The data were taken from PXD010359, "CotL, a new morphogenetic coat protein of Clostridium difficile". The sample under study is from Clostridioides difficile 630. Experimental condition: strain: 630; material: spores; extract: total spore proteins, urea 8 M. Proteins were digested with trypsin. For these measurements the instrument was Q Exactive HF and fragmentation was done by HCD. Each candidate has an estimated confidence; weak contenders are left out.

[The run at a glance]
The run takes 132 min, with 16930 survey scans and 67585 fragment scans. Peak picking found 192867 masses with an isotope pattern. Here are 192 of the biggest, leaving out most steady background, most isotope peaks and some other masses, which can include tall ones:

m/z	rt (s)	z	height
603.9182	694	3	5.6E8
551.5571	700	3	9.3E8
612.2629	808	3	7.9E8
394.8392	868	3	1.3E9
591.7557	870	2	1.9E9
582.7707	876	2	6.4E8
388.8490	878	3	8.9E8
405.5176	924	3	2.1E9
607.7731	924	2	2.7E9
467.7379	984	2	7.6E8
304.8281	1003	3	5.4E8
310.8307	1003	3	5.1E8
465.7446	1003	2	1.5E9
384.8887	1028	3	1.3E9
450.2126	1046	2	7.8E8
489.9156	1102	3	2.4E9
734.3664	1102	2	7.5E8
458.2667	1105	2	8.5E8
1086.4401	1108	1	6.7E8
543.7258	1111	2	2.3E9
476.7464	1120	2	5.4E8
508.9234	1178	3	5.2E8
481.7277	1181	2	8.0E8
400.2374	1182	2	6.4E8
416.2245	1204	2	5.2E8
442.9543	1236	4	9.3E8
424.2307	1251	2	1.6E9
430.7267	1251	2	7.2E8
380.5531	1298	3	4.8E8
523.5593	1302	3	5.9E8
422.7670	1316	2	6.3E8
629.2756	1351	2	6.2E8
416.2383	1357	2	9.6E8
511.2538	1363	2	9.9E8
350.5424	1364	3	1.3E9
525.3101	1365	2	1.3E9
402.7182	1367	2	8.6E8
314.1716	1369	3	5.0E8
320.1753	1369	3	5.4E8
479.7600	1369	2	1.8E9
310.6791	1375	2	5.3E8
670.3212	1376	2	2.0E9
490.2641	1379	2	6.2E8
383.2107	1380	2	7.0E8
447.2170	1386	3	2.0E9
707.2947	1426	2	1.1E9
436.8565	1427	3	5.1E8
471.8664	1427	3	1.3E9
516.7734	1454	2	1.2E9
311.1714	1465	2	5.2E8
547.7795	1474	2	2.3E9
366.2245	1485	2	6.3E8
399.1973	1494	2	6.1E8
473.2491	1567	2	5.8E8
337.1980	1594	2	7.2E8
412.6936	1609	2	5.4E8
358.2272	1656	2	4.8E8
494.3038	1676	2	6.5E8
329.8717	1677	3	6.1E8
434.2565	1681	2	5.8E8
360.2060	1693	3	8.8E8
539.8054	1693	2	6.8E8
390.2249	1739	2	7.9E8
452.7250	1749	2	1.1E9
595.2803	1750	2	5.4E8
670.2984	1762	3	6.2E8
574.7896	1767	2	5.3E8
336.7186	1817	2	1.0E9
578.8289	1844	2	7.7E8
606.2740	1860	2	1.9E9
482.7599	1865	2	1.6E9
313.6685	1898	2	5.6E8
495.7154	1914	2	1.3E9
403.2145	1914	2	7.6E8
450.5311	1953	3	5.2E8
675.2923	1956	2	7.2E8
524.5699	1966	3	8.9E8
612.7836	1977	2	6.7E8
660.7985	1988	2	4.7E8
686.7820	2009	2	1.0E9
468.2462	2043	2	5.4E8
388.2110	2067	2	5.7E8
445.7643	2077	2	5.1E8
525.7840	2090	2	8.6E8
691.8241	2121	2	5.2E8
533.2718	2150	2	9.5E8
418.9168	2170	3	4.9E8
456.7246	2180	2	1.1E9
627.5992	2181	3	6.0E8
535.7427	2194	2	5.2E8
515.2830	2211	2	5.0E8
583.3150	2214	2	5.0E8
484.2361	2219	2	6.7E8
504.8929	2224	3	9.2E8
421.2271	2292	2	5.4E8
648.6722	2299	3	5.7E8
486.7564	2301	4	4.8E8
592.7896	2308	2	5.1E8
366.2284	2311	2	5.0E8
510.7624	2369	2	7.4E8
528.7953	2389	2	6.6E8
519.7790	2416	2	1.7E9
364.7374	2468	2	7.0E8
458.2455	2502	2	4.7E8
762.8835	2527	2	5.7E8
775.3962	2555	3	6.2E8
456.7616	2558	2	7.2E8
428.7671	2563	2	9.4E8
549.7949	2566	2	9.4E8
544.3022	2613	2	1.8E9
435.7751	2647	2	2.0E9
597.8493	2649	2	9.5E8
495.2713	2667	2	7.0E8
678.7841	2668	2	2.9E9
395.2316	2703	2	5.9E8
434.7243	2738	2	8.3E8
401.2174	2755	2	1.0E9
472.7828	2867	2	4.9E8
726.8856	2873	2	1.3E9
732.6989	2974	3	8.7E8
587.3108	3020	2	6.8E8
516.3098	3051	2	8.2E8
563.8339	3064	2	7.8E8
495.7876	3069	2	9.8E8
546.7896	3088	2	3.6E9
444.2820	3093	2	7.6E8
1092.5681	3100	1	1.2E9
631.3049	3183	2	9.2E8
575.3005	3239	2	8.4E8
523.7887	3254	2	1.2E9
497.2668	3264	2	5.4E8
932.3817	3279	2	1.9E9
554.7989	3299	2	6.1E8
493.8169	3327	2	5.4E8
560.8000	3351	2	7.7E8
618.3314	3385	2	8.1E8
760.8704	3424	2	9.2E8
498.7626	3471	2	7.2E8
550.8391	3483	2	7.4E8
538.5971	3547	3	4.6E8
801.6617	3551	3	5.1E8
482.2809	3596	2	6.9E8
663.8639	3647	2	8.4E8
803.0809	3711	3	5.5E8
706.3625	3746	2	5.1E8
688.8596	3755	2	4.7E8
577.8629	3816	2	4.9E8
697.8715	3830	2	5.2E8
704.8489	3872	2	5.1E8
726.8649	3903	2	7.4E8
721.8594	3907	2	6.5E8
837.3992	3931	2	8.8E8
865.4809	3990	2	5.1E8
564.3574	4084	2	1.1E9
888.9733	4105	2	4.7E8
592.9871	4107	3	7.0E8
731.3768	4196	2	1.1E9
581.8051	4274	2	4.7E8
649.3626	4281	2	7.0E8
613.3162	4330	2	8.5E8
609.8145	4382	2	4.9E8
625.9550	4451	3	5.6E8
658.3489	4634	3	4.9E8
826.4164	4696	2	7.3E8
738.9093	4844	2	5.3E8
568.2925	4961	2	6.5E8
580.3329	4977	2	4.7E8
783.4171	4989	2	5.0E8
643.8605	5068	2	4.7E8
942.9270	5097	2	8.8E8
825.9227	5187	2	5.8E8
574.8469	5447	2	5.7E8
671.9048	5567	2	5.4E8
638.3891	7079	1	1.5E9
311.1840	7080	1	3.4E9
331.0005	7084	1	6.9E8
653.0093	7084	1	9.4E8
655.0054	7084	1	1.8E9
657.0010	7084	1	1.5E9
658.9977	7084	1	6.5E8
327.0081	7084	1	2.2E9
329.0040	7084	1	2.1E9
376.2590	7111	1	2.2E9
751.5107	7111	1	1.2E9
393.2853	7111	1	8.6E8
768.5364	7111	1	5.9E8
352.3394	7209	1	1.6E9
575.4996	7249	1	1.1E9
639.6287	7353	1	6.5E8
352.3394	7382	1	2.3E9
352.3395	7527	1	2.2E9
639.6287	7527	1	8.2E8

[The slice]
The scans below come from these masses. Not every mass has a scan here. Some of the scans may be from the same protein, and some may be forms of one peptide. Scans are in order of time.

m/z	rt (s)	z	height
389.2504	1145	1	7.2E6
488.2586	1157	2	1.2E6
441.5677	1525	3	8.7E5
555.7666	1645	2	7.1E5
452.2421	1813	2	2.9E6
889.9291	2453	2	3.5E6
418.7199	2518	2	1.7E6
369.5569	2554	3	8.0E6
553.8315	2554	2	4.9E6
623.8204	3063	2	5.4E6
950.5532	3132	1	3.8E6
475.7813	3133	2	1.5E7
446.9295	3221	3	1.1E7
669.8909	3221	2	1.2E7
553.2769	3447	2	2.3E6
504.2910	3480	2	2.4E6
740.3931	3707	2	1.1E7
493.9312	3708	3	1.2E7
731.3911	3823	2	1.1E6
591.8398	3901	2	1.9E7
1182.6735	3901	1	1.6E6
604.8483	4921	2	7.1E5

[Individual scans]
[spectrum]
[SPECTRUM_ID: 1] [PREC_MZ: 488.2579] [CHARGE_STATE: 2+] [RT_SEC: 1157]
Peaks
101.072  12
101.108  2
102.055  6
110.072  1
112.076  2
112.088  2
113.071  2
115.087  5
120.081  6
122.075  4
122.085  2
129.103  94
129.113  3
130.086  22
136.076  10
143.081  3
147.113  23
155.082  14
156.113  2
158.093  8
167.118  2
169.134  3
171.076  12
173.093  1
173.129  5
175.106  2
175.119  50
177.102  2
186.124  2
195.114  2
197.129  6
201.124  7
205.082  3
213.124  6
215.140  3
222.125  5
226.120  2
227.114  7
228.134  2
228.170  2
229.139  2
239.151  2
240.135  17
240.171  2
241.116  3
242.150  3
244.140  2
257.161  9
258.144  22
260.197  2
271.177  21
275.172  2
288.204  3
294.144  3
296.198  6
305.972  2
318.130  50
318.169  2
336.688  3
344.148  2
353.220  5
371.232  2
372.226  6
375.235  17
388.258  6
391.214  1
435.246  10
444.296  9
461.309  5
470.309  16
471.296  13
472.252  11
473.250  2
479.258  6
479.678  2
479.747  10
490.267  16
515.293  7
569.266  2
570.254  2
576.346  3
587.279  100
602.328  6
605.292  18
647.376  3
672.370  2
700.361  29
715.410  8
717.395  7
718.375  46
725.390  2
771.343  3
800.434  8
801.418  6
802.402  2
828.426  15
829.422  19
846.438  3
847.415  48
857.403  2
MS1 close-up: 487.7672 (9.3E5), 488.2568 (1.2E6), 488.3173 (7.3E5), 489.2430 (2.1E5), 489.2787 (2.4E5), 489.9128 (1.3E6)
Candidate peptides:
1. KEIDDSIR, probability 0.99
Fragment ions:
587.28	y5-H2O
175.12	y1
847.42	y7
718.38	y6
700.36	y6-H2O
258.14	b2
271.18	y2-NH3
605.29	y5
240.14	b2-H2O
375.24	y3
490.27	y4
472.25	y4-H2O
479.75	precursor-NH3²⁺
158.09	y1-NH3
201.12	int. SI
479.26	precursor-H2O²⁺
102.06	E immonium
173.13	int. SI-CO
353.22	b3-H2O
288.20	y2
241.12	b2-NH3
129.11	R immonium
294.14	y5-H2O²⁺
112.09	R-NH3 immonium
101.11	a1
371.23	b3
344.15	int. IDD

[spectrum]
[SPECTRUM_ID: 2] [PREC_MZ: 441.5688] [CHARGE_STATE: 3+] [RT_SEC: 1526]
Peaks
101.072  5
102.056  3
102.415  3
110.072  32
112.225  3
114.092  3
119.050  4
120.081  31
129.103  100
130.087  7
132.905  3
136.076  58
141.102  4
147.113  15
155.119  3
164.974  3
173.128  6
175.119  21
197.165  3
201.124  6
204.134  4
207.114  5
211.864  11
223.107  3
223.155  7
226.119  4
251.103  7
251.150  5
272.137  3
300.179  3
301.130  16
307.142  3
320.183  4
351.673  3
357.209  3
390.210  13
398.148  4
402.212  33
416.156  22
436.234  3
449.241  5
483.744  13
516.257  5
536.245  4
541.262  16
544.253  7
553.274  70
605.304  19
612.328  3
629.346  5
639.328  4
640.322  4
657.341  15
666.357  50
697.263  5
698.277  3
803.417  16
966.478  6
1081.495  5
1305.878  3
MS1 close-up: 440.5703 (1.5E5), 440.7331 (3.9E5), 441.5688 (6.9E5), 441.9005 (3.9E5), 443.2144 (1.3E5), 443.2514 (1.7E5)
Candidate peptides:
1. LKDYHIYTNR, probability 0.90
Fragment ions:
553.27	y4
136.08	Y immonium
666.36	y5
402.21	y6²⁺
110.07	H immonium
416.16	int. DYH
175.12	y1
605.30	y9²⁺
301.13	int. YH
541.26	y8²⁺
803.42	y6
657.34	b5
483.74	y7²⁺
390.21	y3
223.16	int. HI-CO
544.25	int. KDYH
966.48	y7
251.15	int. HI
639.33	b5-H2O
536.25	y4-NH3
272.14	y2-NH3
357.21	b3

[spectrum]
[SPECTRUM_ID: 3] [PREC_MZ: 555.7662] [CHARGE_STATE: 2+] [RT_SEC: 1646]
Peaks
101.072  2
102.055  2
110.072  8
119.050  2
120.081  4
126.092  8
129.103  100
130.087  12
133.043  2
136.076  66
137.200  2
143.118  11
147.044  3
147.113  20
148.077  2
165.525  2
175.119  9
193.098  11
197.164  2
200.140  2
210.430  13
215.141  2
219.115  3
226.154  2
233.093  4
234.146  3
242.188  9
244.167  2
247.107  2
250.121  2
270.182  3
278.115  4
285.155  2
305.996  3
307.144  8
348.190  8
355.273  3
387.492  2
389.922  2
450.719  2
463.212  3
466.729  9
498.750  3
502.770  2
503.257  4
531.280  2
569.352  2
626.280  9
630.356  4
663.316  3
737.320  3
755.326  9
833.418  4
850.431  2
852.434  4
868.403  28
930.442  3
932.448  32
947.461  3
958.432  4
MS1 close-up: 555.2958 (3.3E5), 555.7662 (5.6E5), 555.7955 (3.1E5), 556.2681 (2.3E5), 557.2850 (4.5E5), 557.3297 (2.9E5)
Candidate peptides: no reliable match

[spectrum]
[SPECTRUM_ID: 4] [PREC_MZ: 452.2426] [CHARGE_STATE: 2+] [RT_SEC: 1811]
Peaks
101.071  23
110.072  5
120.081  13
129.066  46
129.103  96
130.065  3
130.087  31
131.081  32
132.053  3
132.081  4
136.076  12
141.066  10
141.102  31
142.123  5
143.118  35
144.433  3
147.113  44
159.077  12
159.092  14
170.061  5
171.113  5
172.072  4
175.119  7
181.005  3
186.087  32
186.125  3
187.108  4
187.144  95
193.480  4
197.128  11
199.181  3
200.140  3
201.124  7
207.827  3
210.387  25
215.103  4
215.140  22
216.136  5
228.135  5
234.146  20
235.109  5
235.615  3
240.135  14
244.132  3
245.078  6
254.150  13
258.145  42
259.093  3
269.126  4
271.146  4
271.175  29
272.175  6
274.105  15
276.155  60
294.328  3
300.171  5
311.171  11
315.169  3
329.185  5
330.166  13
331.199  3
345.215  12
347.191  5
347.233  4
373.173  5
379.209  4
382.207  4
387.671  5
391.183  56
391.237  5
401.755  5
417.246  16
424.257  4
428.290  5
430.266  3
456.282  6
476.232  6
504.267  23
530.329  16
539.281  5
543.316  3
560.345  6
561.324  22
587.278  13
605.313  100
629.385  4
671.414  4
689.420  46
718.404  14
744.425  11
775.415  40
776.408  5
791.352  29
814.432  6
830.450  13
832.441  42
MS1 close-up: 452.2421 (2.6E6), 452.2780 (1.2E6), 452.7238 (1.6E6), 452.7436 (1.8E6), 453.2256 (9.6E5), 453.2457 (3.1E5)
Candidate peptides:
1. AGGLTIDEK, probability 0.99
Fragment ions:
605.31	y5
129.10	y1-H2O
276.16	y2
391.18	y3
129.07	b2
147.11	y1
258.15	y2-H2O
832.44	y8
775.42	y7
186.09	b3
130.09	y1-NH3
101.07	a2
504.27	y4
718.40	y6
330.17	int. TID
814.43	y8-H2O
373.17	y3-H2O
228.14	int. GGL
382.21	b5-H2O
379.21	y7-H2O²⁺
Probably co-isolated: SADVIGNVK, 2+, precursor 451.75. Ions: b2 159.08, b3 274.11, y4 417.25, y5 530.33, y7 744.43

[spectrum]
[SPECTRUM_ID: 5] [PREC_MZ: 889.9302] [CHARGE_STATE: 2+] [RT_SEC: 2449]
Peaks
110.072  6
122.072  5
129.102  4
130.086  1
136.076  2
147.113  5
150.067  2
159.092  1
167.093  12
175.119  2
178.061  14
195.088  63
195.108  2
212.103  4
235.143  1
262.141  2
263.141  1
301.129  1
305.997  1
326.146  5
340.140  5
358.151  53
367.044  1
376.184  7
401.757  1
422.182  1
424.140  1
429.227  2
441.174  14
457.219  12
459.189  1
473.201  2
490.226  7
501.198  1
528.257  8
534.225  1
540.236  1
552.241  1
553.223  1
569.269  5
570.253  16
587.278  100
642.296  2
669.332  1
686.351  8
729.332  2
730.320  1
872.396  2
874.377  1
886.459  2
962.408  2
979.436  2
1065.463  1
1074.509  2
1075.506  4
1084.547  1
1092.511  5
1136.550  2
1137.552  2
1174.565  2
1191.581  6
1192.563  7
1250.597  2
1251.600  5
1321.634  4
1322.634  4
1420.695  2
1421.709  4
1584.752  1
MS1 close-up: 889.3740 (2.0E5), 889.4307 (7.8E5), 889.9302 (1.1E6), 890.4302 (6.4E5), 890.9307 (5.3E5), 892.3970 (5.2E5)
Candidate peptides: none found

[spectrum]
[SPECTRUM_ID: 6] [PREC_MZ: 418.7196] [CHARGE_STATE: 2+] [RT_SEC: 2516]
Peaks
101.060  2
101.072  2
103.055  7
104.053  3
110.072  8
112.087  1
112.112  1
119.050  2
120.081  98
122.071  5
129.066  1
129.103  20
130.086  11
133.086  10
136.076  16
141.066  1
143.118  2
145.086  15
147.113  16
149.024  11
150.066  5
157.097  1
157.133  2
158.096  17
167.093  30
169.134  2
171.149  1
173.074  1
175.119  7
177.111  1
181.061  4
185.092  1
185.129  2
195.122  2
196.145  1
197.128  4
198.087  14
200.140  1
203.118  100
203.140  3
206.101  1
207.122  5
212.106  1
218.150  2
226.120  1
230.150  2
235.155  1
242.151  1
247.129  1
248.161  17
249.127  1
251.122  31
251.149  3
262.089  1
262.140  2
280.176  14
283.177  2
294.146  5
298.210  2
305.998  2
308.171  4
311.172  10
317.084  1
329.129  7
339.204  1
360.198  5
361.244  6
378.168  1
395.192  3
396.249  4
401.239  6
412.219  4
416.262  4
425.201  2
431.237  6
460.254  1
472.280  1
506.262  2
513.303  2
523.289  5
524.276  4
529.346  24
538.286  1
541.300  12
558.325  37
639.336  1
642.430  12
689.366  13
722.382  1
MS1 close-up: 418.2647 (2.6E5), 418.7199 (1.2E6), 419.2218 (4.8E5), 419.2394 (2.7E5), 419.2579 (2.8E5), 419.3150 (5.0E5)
Candidate peptides: no reliable match

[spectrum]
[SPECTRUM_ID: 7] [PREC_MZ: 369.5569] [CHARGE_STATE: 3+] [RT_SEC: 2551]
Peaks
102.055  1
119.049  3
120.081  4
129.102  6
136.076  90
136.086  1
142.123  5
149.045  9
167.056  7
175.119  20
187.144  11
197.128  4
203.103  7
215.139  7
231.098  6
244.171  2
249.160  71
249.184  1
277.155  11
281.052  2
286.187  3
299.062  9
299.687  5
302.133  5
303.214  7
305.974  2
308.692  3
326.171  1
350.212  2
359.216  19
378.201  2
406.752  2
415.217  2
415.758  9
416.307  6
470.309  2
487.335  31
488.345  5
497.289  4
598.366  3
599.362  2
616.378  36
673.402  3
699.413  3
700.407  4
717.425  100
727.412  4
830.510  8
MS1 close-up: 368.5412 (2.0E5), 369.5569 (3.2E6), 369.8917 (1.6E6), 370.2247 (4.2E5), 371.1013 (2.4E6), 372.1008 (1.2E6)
Candidate peptides:
1. IYITEAIKR, probability 0.99
Fragment ions:
717.43	y6
136.08	Y immonium
249.16	a2
616.38	y5
487.34	y4
175.12	y1
359.22	y6²⁺
187.14	int. IT-CO
277.16	b2
415.76	y7²⁺
830.51	y7
303.21	y2
215.14	int. IT
203.10	int. TE-CO
231.10	int. TE
302.13	int. TEA
299.69	y5-H2O²⁺
197.13	int. IT-H2O
497.29	y8²⁺
699.41	y6-H2O
286.19	y2-NH3
308.69	y5²⁺
598.37	y5-H2O
244.17	y4²⁺
406.75	y7-H2O²⁺
415.22	int. ITEA
378.20	int. YIT
470.31	y4-NH3
350.21	y6-H2O²⁺
102.06	E immonium

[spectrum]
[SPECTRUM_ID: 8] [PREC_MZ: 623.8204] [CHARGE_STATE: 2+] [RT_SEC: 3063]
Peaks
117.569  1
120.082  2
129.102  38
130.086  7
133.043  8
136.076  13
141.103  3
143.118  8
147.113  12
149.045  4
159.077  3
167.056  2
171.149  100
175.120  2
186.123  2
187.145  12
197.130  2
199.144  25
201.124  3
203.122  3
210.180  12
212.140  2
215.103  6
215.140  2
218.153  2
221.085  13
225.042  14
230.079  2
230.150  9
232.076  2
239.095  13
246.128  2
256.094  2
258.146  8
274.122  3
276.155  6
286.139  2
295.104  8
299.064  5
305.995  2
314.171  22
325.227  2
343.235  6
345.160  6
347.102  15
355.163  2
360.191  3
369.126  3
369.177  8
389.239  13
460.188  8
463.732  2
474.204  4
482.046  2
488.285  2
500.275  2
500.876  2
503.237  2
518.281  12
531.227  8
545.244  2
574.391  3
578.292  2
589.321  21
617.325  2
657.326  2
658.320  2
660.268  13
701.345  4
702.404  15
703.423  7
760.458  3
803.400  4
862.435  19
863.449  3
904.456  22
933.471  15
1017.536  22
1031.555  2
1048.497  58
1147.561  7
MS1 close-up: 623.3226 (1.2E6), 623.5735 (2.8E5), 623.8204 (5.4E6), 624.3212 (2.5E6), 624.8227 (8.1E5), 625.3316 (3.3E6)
Candidate peptides:
1. VVDAC(cam)IAEIEK, probability 0.99
Fragment ions:
171.15	a2
1048.50	y9
129.10	y1-H2O
199.14	b2
314.17	b3
589.32	y5
862.44	y7
347.10	int. DAC(cam)
702.40	y6
933.47	y8
389.24	y3
147.11	y1
518.28	y4
460.19	int. DAC(cam)I
133.04	C(cam) immonium
258.15	y2-H2O
1147.56	y10
130.09	y1-NH3
215.10	int. VD
276.16	y2
345.16	int. AC(cam)I
474.20	int. C(cam)IAE
274.12	int. C(cam)I
286.14	int. VDA
246.13	int. C(cam)I-CO
232.08	int. AC(cam)
500.28	y4-H2O
545.24	b5
658.32	b6

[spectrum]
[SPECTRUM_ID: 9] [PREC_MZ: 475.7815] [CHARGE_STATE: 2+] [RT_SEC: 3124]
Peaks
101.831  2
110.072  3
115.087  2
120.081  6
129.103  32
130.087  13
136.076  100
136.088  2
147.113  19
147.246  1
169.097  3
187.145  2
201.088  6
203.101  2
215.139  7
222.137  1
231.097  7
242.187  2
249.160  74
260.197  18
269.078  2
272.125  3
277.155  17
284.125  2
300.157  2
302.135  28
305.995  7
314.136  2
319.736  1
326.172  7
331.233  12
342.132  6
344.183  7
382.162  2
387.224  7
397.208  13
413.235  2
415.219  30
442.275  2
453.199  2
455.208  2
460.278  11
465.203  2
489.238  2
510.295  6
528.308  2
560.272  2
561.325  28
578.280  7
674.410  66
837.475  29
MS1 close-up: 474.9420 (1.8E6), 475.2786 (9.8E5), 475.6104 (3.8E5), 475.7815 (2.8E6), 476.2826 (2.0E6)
Compared with scan 7, this peptide measures about 156.10 Da lighter. Shared peaks include that scan's b2. Shifted by that mass: that scan's y2 to 147.11 (y1 here), y4 to 331.23 (y3 here), y5 to 460.28 (y4 here), y6 to 561.33 (y5 here), y7 to 674.41 (y6 here).
Candidate peptides:
1. IYITEAIK, probability 0.99
Fragment ions:
136.08	Y immonium
249.16	a2
674.41	y6
129.10	y1-H2O
415.22	int. ITEA
837.48	y7
302.14	int. TEA
561.33	y5
147.11	y1
260.20	y2
277.16	b2
130.09	y1-NH3
331.23	y3
460.28	y4
344.18	int. ITE
215.14	int. IT
326.17	int. ITE-H2O
231.10	int. TE
201.09	int. EA
242.19	y2-H2O
187.15	int. IT-CO
284.13	int. TEA-H2O
203.10	int. TE-CO

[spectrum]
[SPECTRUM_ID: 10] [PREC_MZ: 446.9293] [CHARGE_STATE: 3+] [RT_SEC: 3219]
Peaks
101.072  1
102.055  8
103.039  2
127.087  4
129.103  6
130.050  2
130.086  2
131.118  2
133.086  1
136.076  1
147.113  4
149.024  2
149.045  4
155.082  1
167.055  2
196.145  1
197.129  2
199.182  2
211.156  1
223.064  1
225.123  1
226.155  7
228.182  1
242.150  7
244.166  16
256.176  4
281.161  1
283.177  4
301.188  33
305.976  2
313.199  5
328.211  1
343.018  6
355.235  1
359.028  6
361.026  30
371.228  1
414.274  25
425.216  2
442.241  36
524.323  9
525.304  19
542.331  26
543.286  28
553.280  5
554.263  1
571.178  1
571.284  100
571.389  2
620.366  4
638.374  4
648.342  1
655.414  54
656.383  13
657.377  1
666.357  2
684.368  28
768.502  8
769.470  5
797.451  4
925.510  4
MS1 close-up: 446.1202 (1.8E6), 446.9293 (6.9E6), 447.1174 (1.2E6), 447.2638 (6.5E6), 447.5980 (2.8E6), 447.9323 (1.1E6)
Candidate peptides:
1. RVGEEILQLGPK, probability 0.99
Fragment ions:
571.28	b5
655.41	y6
442.24	b4
301.19	y3
684.37	b6
543.29	a5
542.33	y5
414.27	y4
525.30	y5-NH3
244.17	y2
102.06	E immonium
768.50	y7
242.15	int. LQ
226.16	y2-H2O
129.10	y1-H2O
313.20	b3
797.45	b7
127.09	int. GP-CO
283.18	y3-H2O
147.11	y1
925.51	b8
256.18	b2
130.09	y1-NH3
425.22	b4-NH3
666.36	b6-H2O
155.08	int. GP
101.07	Q immonium
554.26	b5-NH3
228.18	a2
328.21	y6²⁺
355.24	int. ILQ

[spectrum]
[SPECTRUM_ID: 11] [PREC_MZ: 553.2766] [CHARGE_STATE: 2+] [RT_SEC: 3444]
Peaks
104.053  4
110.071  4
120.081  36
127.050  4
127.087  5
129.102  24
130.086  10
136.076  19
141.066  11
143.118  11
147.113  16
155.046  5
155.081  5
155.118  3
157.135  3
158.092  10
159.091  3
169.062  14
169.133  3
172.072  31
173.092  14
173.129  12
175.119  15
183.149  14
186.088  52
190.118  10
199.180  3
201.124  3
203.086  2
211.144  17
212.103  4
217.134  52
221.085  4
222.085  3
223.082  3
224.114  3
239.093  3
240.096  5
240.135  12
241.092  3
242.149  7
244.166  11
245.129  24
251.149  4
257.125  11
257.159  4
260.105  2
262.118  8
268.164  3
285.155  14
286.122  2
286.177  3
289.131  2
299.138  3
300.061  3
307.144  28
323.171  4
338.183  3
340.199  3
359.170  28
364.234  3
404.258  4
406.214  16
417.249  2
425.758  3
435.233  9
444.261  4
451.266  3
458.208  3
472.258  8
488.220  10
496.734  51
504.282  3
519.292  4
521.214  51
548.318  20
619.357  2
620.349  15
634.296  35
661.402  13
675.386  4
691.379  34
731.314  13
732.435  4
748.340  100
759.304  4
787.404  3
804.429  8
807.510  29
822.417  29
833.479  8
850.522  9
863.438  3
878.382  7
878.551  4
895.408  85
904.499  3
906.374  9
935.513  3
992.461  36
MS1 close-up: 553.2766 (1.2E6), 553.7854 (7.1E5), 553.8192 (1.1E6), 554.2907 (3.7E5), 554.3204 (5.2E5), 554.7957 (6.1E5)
Candidate peptides:
1. IPFNLGC(cam)ER, probability 0.99
Fragment ions:
748.34	y6
895.41	y7
496.73	y8²⁺
521.21	y4
992.46	y8
120.08	F immonium
634.30	y5
359.17	int. PFN
211.14	b2
175.12	y1
285.16	int. NLG
183.15	a2
731.31	y6-NH3
158.09	y1-NH3
488.22	y8-NH3²⁺
472.26	b4
878.38	y7-NH3
444.26	a4
340.20	b3-H2O

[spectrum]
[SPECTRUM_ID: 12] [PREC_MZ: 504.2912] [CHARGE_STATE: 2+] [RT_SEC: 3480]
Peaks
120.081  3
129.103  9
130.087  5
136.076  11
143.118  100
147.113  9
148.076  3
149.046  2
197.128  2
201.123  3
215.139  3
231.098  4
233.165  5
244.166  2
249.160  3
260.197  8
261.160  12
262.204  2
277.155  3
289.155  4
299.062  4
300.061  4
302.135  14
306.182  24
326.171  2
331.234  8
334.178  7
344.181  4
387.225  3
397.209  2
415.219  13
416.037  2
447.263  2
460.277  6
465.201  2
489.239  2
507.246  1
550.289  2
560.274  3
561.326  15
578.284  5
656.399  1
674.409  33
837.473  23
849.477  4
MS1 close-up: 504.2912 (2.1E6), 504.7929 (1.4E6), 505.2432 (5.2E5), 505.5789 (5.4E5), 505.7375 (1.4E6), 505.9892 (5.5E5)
Compared with scan 9, this peptide measures about 57.02 Da heavier. Shared peaks include that scan's y1, y2, y3, y4, y5, y6 and y7. Shifted by that mass: scan 9's b2 to 334.18.
Candidate peptides:
1. (cam)-IYITEAIK, probability 0.80
Fragment ions:
143.12	a1
674.41	y6
306.18	a2
837.47	y7
561.33	y5
302.14	int. TEA
415.22	int. ITEA
136.08	Y immonium
147.11	y1
129.10	y1-H2O
331.23	y3
260.20	y2
334.18	b2
460.28	y4
130.09	y1-NH3
231.10	int. TE
344.18	int. ITE
215.14	int. IT
277.16	int. YI
249.16	int. YI-CO
447.26	b3
326.17	int. ITE-H2O
197.13	int. IT-H2O
507.25	int. YITE
656.40	y6-H2O

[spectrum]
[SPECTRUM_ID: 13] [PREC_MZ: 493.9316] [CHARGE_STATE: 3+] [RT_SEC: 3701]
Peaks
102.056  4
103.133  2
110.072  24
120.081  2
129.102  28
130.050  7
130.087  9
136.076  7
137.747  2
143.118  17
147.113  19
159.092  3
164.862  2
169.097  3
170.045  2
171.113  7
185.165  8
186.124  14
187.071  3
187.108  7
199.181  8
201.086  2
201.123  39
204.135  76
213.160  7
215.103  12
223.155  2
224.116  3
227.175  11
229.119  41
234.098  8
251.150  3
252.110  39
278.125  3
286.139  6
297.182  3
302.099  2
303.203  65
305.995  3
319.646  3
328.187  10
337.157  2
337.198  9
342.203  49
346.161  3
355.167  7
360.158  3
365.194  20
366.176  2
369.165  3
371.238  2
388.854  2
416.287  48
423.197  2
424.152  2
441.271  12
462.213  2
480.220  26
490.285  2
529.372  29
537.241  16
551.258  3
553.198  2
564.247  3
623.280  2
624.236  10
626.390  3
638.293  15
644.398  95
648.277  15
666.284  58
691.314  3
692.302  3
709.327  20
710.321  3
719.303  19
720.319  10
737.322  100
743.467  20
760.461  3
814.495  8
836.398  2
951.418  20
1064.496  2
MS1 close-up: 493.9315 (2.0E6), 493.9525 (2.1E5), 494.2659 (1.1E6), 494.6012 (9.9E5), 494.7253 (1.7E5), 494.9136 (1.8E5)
Candidate peptides:
1. GGHLDGEAVDILVGK, probability 0.99
Fragment ions:
737.32	b8
644.40	y6
204.14	y2
303.20	y3
666.28	b7
342.20	int. DIL
416.29	y4
229.12	int. LD
252.11	b3
201.12	int. LD-CO
529.37	y5
129.10	y1-H2O
480.22	b5
110.07	H immonium
951.42	b10
743.47	y7
365.19	b4
709.33	a8
147.11	y1
143.12	int. AV-CO
537.24	b6
638.29	a7
648.28	b7-H2O
186.12	y2-H2O
215.10	int. VD
441.27	int. VDIL
227.18	int. IL
328.19	int. VDI
337.20	a4
130.09	y1-NH3
199.18	int. IL-CO
185.17	int. LV-CO
234.10	b3-H2O
187.11	y2-NH3
171.11	int. AV
213.16	int. LV
286.14	int. LDG
102.06	E immonium
187.07	int. GE
251.15	int. HL
224.12	a3
360.16	b8-H2O²⁺
369.17	b8²⁺
626.39	y6-H2O
423.20	int. GHLD
223.16	int. HL-CO
836.40	b9
462.21	b5-H2O
366.18	int. HLD
1064.50	b11
302.10	int. DGE
201.09	int. EA

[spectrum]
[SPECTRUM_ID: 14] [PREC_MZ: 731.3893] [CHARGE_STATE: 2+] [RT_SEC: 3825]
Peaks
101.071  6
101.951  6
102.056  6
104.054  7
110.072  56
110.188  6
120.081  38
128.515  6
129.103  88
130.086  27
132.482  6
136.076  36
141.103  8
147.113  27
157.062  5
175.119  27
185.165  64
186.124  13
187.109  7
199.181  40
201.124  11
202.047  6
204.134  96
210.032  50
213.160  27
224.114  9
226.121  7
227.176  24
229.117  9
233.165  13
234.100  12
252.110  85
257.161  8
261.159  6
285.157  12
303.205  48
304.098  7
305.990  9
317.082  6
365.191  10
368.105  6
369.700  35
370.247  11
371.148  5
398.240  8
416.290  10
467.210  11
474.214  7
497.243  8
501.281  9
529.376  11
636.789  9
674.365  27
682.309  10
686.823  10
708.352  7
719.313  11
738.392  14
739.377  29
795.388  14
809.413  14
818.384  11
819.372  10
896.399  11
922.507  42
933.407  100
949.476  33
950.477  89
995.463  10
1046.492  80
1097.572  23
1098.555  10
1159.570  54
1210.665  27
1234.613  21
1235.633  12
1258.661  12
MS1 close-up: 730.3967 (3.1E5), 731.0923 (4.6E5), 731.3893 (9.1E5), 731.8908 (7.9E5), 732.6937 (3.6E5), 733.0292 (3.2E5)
Against scan 13, the neutral mass is about 18.01 Da lighter. Recurring here: scan 13's b3, b4, y1, y2, y3, y4 and y5. Moved by the same mass: that scan's b8 to 719.31, b9 to 818.38, b10 to 933.41, b11 to 1046.49.
Candidate peptides:
1. GGHLD(-h2o)GEAVDILVGK, probability 0.60
2. GGHLDGE(-h2o)AVDILVGK, probability 0.15
3. GGHLDGEAVD(-h2o)ILVGK, probability 0.10
Fragment ions for the first candidate:
933.41	b10
204.13	y2
129.10	y1-H2O
252.11	b3
1046.49	b11
185.17	int. LV-CO
110.07	H immonium
1159.57	b12
303.21	y3
199.18	int. IL-CO
213.16	int. LV
674.37	y13²⁺
130.09	y1-NH3
147.11	y1
1210.67	y12
227.18	int. IL
1097.57	y11
186.12	y2-H2O
1258.66	b13
234.10	b3-H2O
201.12	int. DI-CO
719.31	b8
529.38	y5
818.38	b9
467.21	b10²⁺
416.29	y4
365.19	b4
229.12	int. DI
224.11	a3
187.11	y2-NH3
102.06	E immonium

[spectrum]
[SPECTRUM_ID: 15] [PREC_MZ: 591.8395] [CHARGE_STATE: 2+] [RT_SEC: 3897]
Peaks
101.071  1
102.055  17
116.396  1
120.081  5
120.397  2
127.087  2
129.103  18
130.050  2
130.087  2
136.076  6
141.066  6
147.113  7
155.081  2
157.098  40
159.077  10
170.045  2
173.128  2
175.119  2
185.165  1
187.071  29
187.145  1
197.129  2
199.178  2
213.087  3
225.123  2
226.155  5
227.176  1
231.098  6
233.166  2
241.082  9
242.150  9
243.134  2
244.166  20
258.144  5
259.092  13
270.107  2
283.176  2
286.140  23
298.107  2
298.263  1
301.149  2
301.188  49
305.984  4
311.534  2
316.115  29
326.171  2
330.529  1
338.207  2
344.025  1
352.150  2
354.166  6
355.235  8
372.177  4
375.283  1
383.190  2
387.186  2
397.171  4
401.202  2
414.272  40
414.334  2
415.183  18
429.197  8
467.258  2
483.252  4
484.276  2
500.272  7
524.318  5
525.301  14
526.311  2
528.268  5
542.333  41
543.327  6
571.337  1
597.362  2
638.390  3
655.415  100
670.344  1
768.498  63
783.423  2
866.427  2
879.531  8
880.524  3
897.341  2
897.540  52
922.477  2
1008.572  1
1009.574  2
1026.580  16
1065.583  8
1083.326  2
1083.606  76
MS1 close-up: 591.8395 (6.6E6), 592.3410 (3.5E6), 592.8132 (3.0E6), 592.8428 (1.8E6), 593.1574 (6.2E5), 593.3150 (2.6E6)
Relative to scan 10, this peptide measures about 156.10 Da lighter. Shared peaks include scan 10's y1, y2, y3, y4, y5, y6 and y7. Moved by the same mass: that scan's b3 to 157.10 (b2 here), b4 to 286.14 (b3 here), b5 to 415.18 (b4 here), b6 to 528.27 (b5 here).
Candidate peptides:
1. VGEEILQLGPK, probability 0.99
Fragment ions:
655.42	y6
1083.61	y10
768.50	y7
897.54	y8
301.19	y3
542.33	y5
157.10	b2
414.27	y4
187.07	int. GE
316.12	int. GEE
286.14	b3
244.17	y2
129.10	a2
415.18	b4
102.06	E immonium
1026.58	y9
525.30	y5-NH3
259.09	int. EE
159.08	int. GE-CO
242.15	int. LQ
241.08	int. EE-H2O
429.20	int. GEEI
879.53	y8-H2O
355.24	int. ILQ
500.27	a5
147.11	y1
231.10	int. EE-CO
354.17	int. EEI-H2O
258.14	a3
226.16	y2-H2O
528.27	b5
372.18	int. EEI
397.17	b4-H2O
638.39	y6-NH3
127.09	int. GP-CO
387.19	a4
243.13	int. EI
283.18	y3-H2O
225.12	int. EI-H2O
484.28	int. EILQ
155.08	int. GP
130.09	y1-NH3
1008.57	y9-H2O
227.18	int. IL
101.07	Q immonium

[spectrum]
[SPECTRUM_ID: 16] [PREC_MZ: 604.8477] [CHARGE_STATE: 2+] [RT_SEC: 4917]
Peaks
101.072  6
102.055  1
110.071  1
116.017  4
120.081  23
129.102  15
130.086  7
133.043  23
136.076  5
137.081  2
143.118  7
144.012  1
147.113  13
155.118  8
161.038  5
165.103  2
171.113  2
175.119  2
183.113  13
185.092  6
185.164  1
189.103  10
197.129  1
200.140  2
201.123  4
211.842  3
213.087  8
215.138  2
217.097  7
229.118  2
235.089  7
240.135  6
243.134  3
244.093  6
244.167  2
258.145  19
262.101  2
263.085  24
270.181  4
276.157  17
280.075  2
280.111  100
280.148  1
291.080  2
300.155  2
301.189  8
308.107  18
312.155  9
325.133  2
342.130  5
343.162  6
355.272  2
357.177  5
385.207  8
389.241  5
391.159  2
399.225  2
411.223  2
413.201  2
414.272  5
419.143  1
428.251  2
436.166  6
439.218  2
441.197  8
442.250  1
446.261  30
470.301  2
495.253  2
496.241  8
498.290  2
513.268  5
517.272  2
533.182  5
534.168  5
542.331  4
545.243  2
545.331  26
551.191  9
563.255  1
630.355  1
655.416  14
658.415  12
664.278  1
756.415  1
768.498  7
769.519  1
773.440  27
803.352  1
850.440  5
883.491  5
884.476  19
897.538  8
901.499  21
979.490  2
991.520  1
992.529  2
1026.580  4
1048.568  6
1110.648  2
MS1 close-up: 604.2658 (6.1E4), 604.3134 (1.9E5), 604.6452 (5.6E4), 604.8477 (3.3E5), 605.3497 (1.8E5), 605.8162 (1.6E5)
Relative to scan 15, this peptide measures about 26.02 Da heavier. Shared peaks include that scan's y2, y3, y4, y5, y6, y7, y8 and y9. Moved by the same mass: scan 15's b2 to 183.11, b3 to 312.16, b4 to 441.20.
Candidate peptides:
1. (+26)-VGEEILQLGPK, probability 0.85
Fragment ions:
129.10	y1-H2O
655.42	y6
183.11	b2
147.11	y1
312.16	b3
441.20	b4
301.19	y3
155.12	a2
897.54	y8
130.09	y1-NH3
768.50	y7
101.07	Q immonium
414.27	y4
1026.58	y9
542.33	y5
244.17	y2
165.10	b2-H2O
413.20	a4
102.06	E immonium

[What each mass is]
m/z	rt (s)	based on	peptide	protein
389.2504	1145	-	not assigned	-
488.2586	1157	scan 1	KEIDDSIR	4Fe-4S binding protein putative ferredoxin putative dehydrogenase putative reductase (Q187R7)
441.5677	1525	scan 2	LKDYHIYTNR	4Fe-4S binding protein putative ferredoxin putative dehydrogenase putative reductase (Q187R7)
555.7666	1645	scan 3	not assigned	-
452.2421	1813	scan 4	AGGLTIDEK	Thiamine-binding protein domain-containing protein (Q187U2)
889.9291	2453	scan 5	not assigned	-
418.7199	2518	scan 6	not assigned	-
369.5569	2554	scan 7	IYITEAIKR	thiD
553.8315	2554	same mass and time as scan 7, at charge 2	IYITEAIKR	thiD
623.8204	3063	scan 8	VVDAC(cam)IAEIEK	Thiamine-binding protein domain-containing protein (Q187U2)
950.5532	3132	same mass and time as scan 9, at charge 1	IYITEAIK	thiD
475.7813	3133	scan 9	IYITEAIK	thiD
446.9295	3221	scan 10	RVGEEILQLGPK	thiD
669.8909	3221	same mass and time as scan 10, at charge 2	RVGEEILQLGPK	thiD
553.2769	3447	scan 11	IPFNLGC(cam)ER	Thiamine-binding protein domain-containing protein (Q187U2)
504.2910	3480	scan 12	(cam)-IYITEAIK (uncertain)	thiD, if the peptide is right
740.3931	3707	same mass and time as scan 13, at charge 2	GGHLDGEAVDILVGK	thiD
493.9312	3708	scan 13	GGHLDGEAVDILVGK	thiD
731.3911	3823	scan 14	GGHLD(-h2o)GEAVDILVGK (site uncertain)	thiD
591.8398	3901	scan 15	VGEEILQLGPK	thiD
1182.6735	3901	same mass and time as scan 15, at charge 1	VGEEILQLGPK	thiD
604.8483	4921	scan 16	(+26)-VGEEILQLGPK	thiD

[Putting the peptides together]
- Scans 1 and 2: 2 peptides of 4Fe-4S binding protein putative ferredoxin putative dehydrogenase putative reductase (CD630_19580, Q187R7). These scans cover residues 25-32 and 104-113 of its 345 residues.
- Scans 4, 8 and 11: 3 peptides of Thiamine-binding protein domain-containing protein (CD630_19801, Q187U2). These scans cover residues 23-33, 64-72 and 83-91 of its 96 residues.
- Scans 7, 9, 10, 13, 14, 15 and 16: 5 peptides of Hydroxymethylpyrimidine/phosphomethylpyrimidine kinase (thiD, Q186F5). These scans cover residues 161-172, 178-192 and 238-246 of its 264 residues. Scan 12 may belong here too.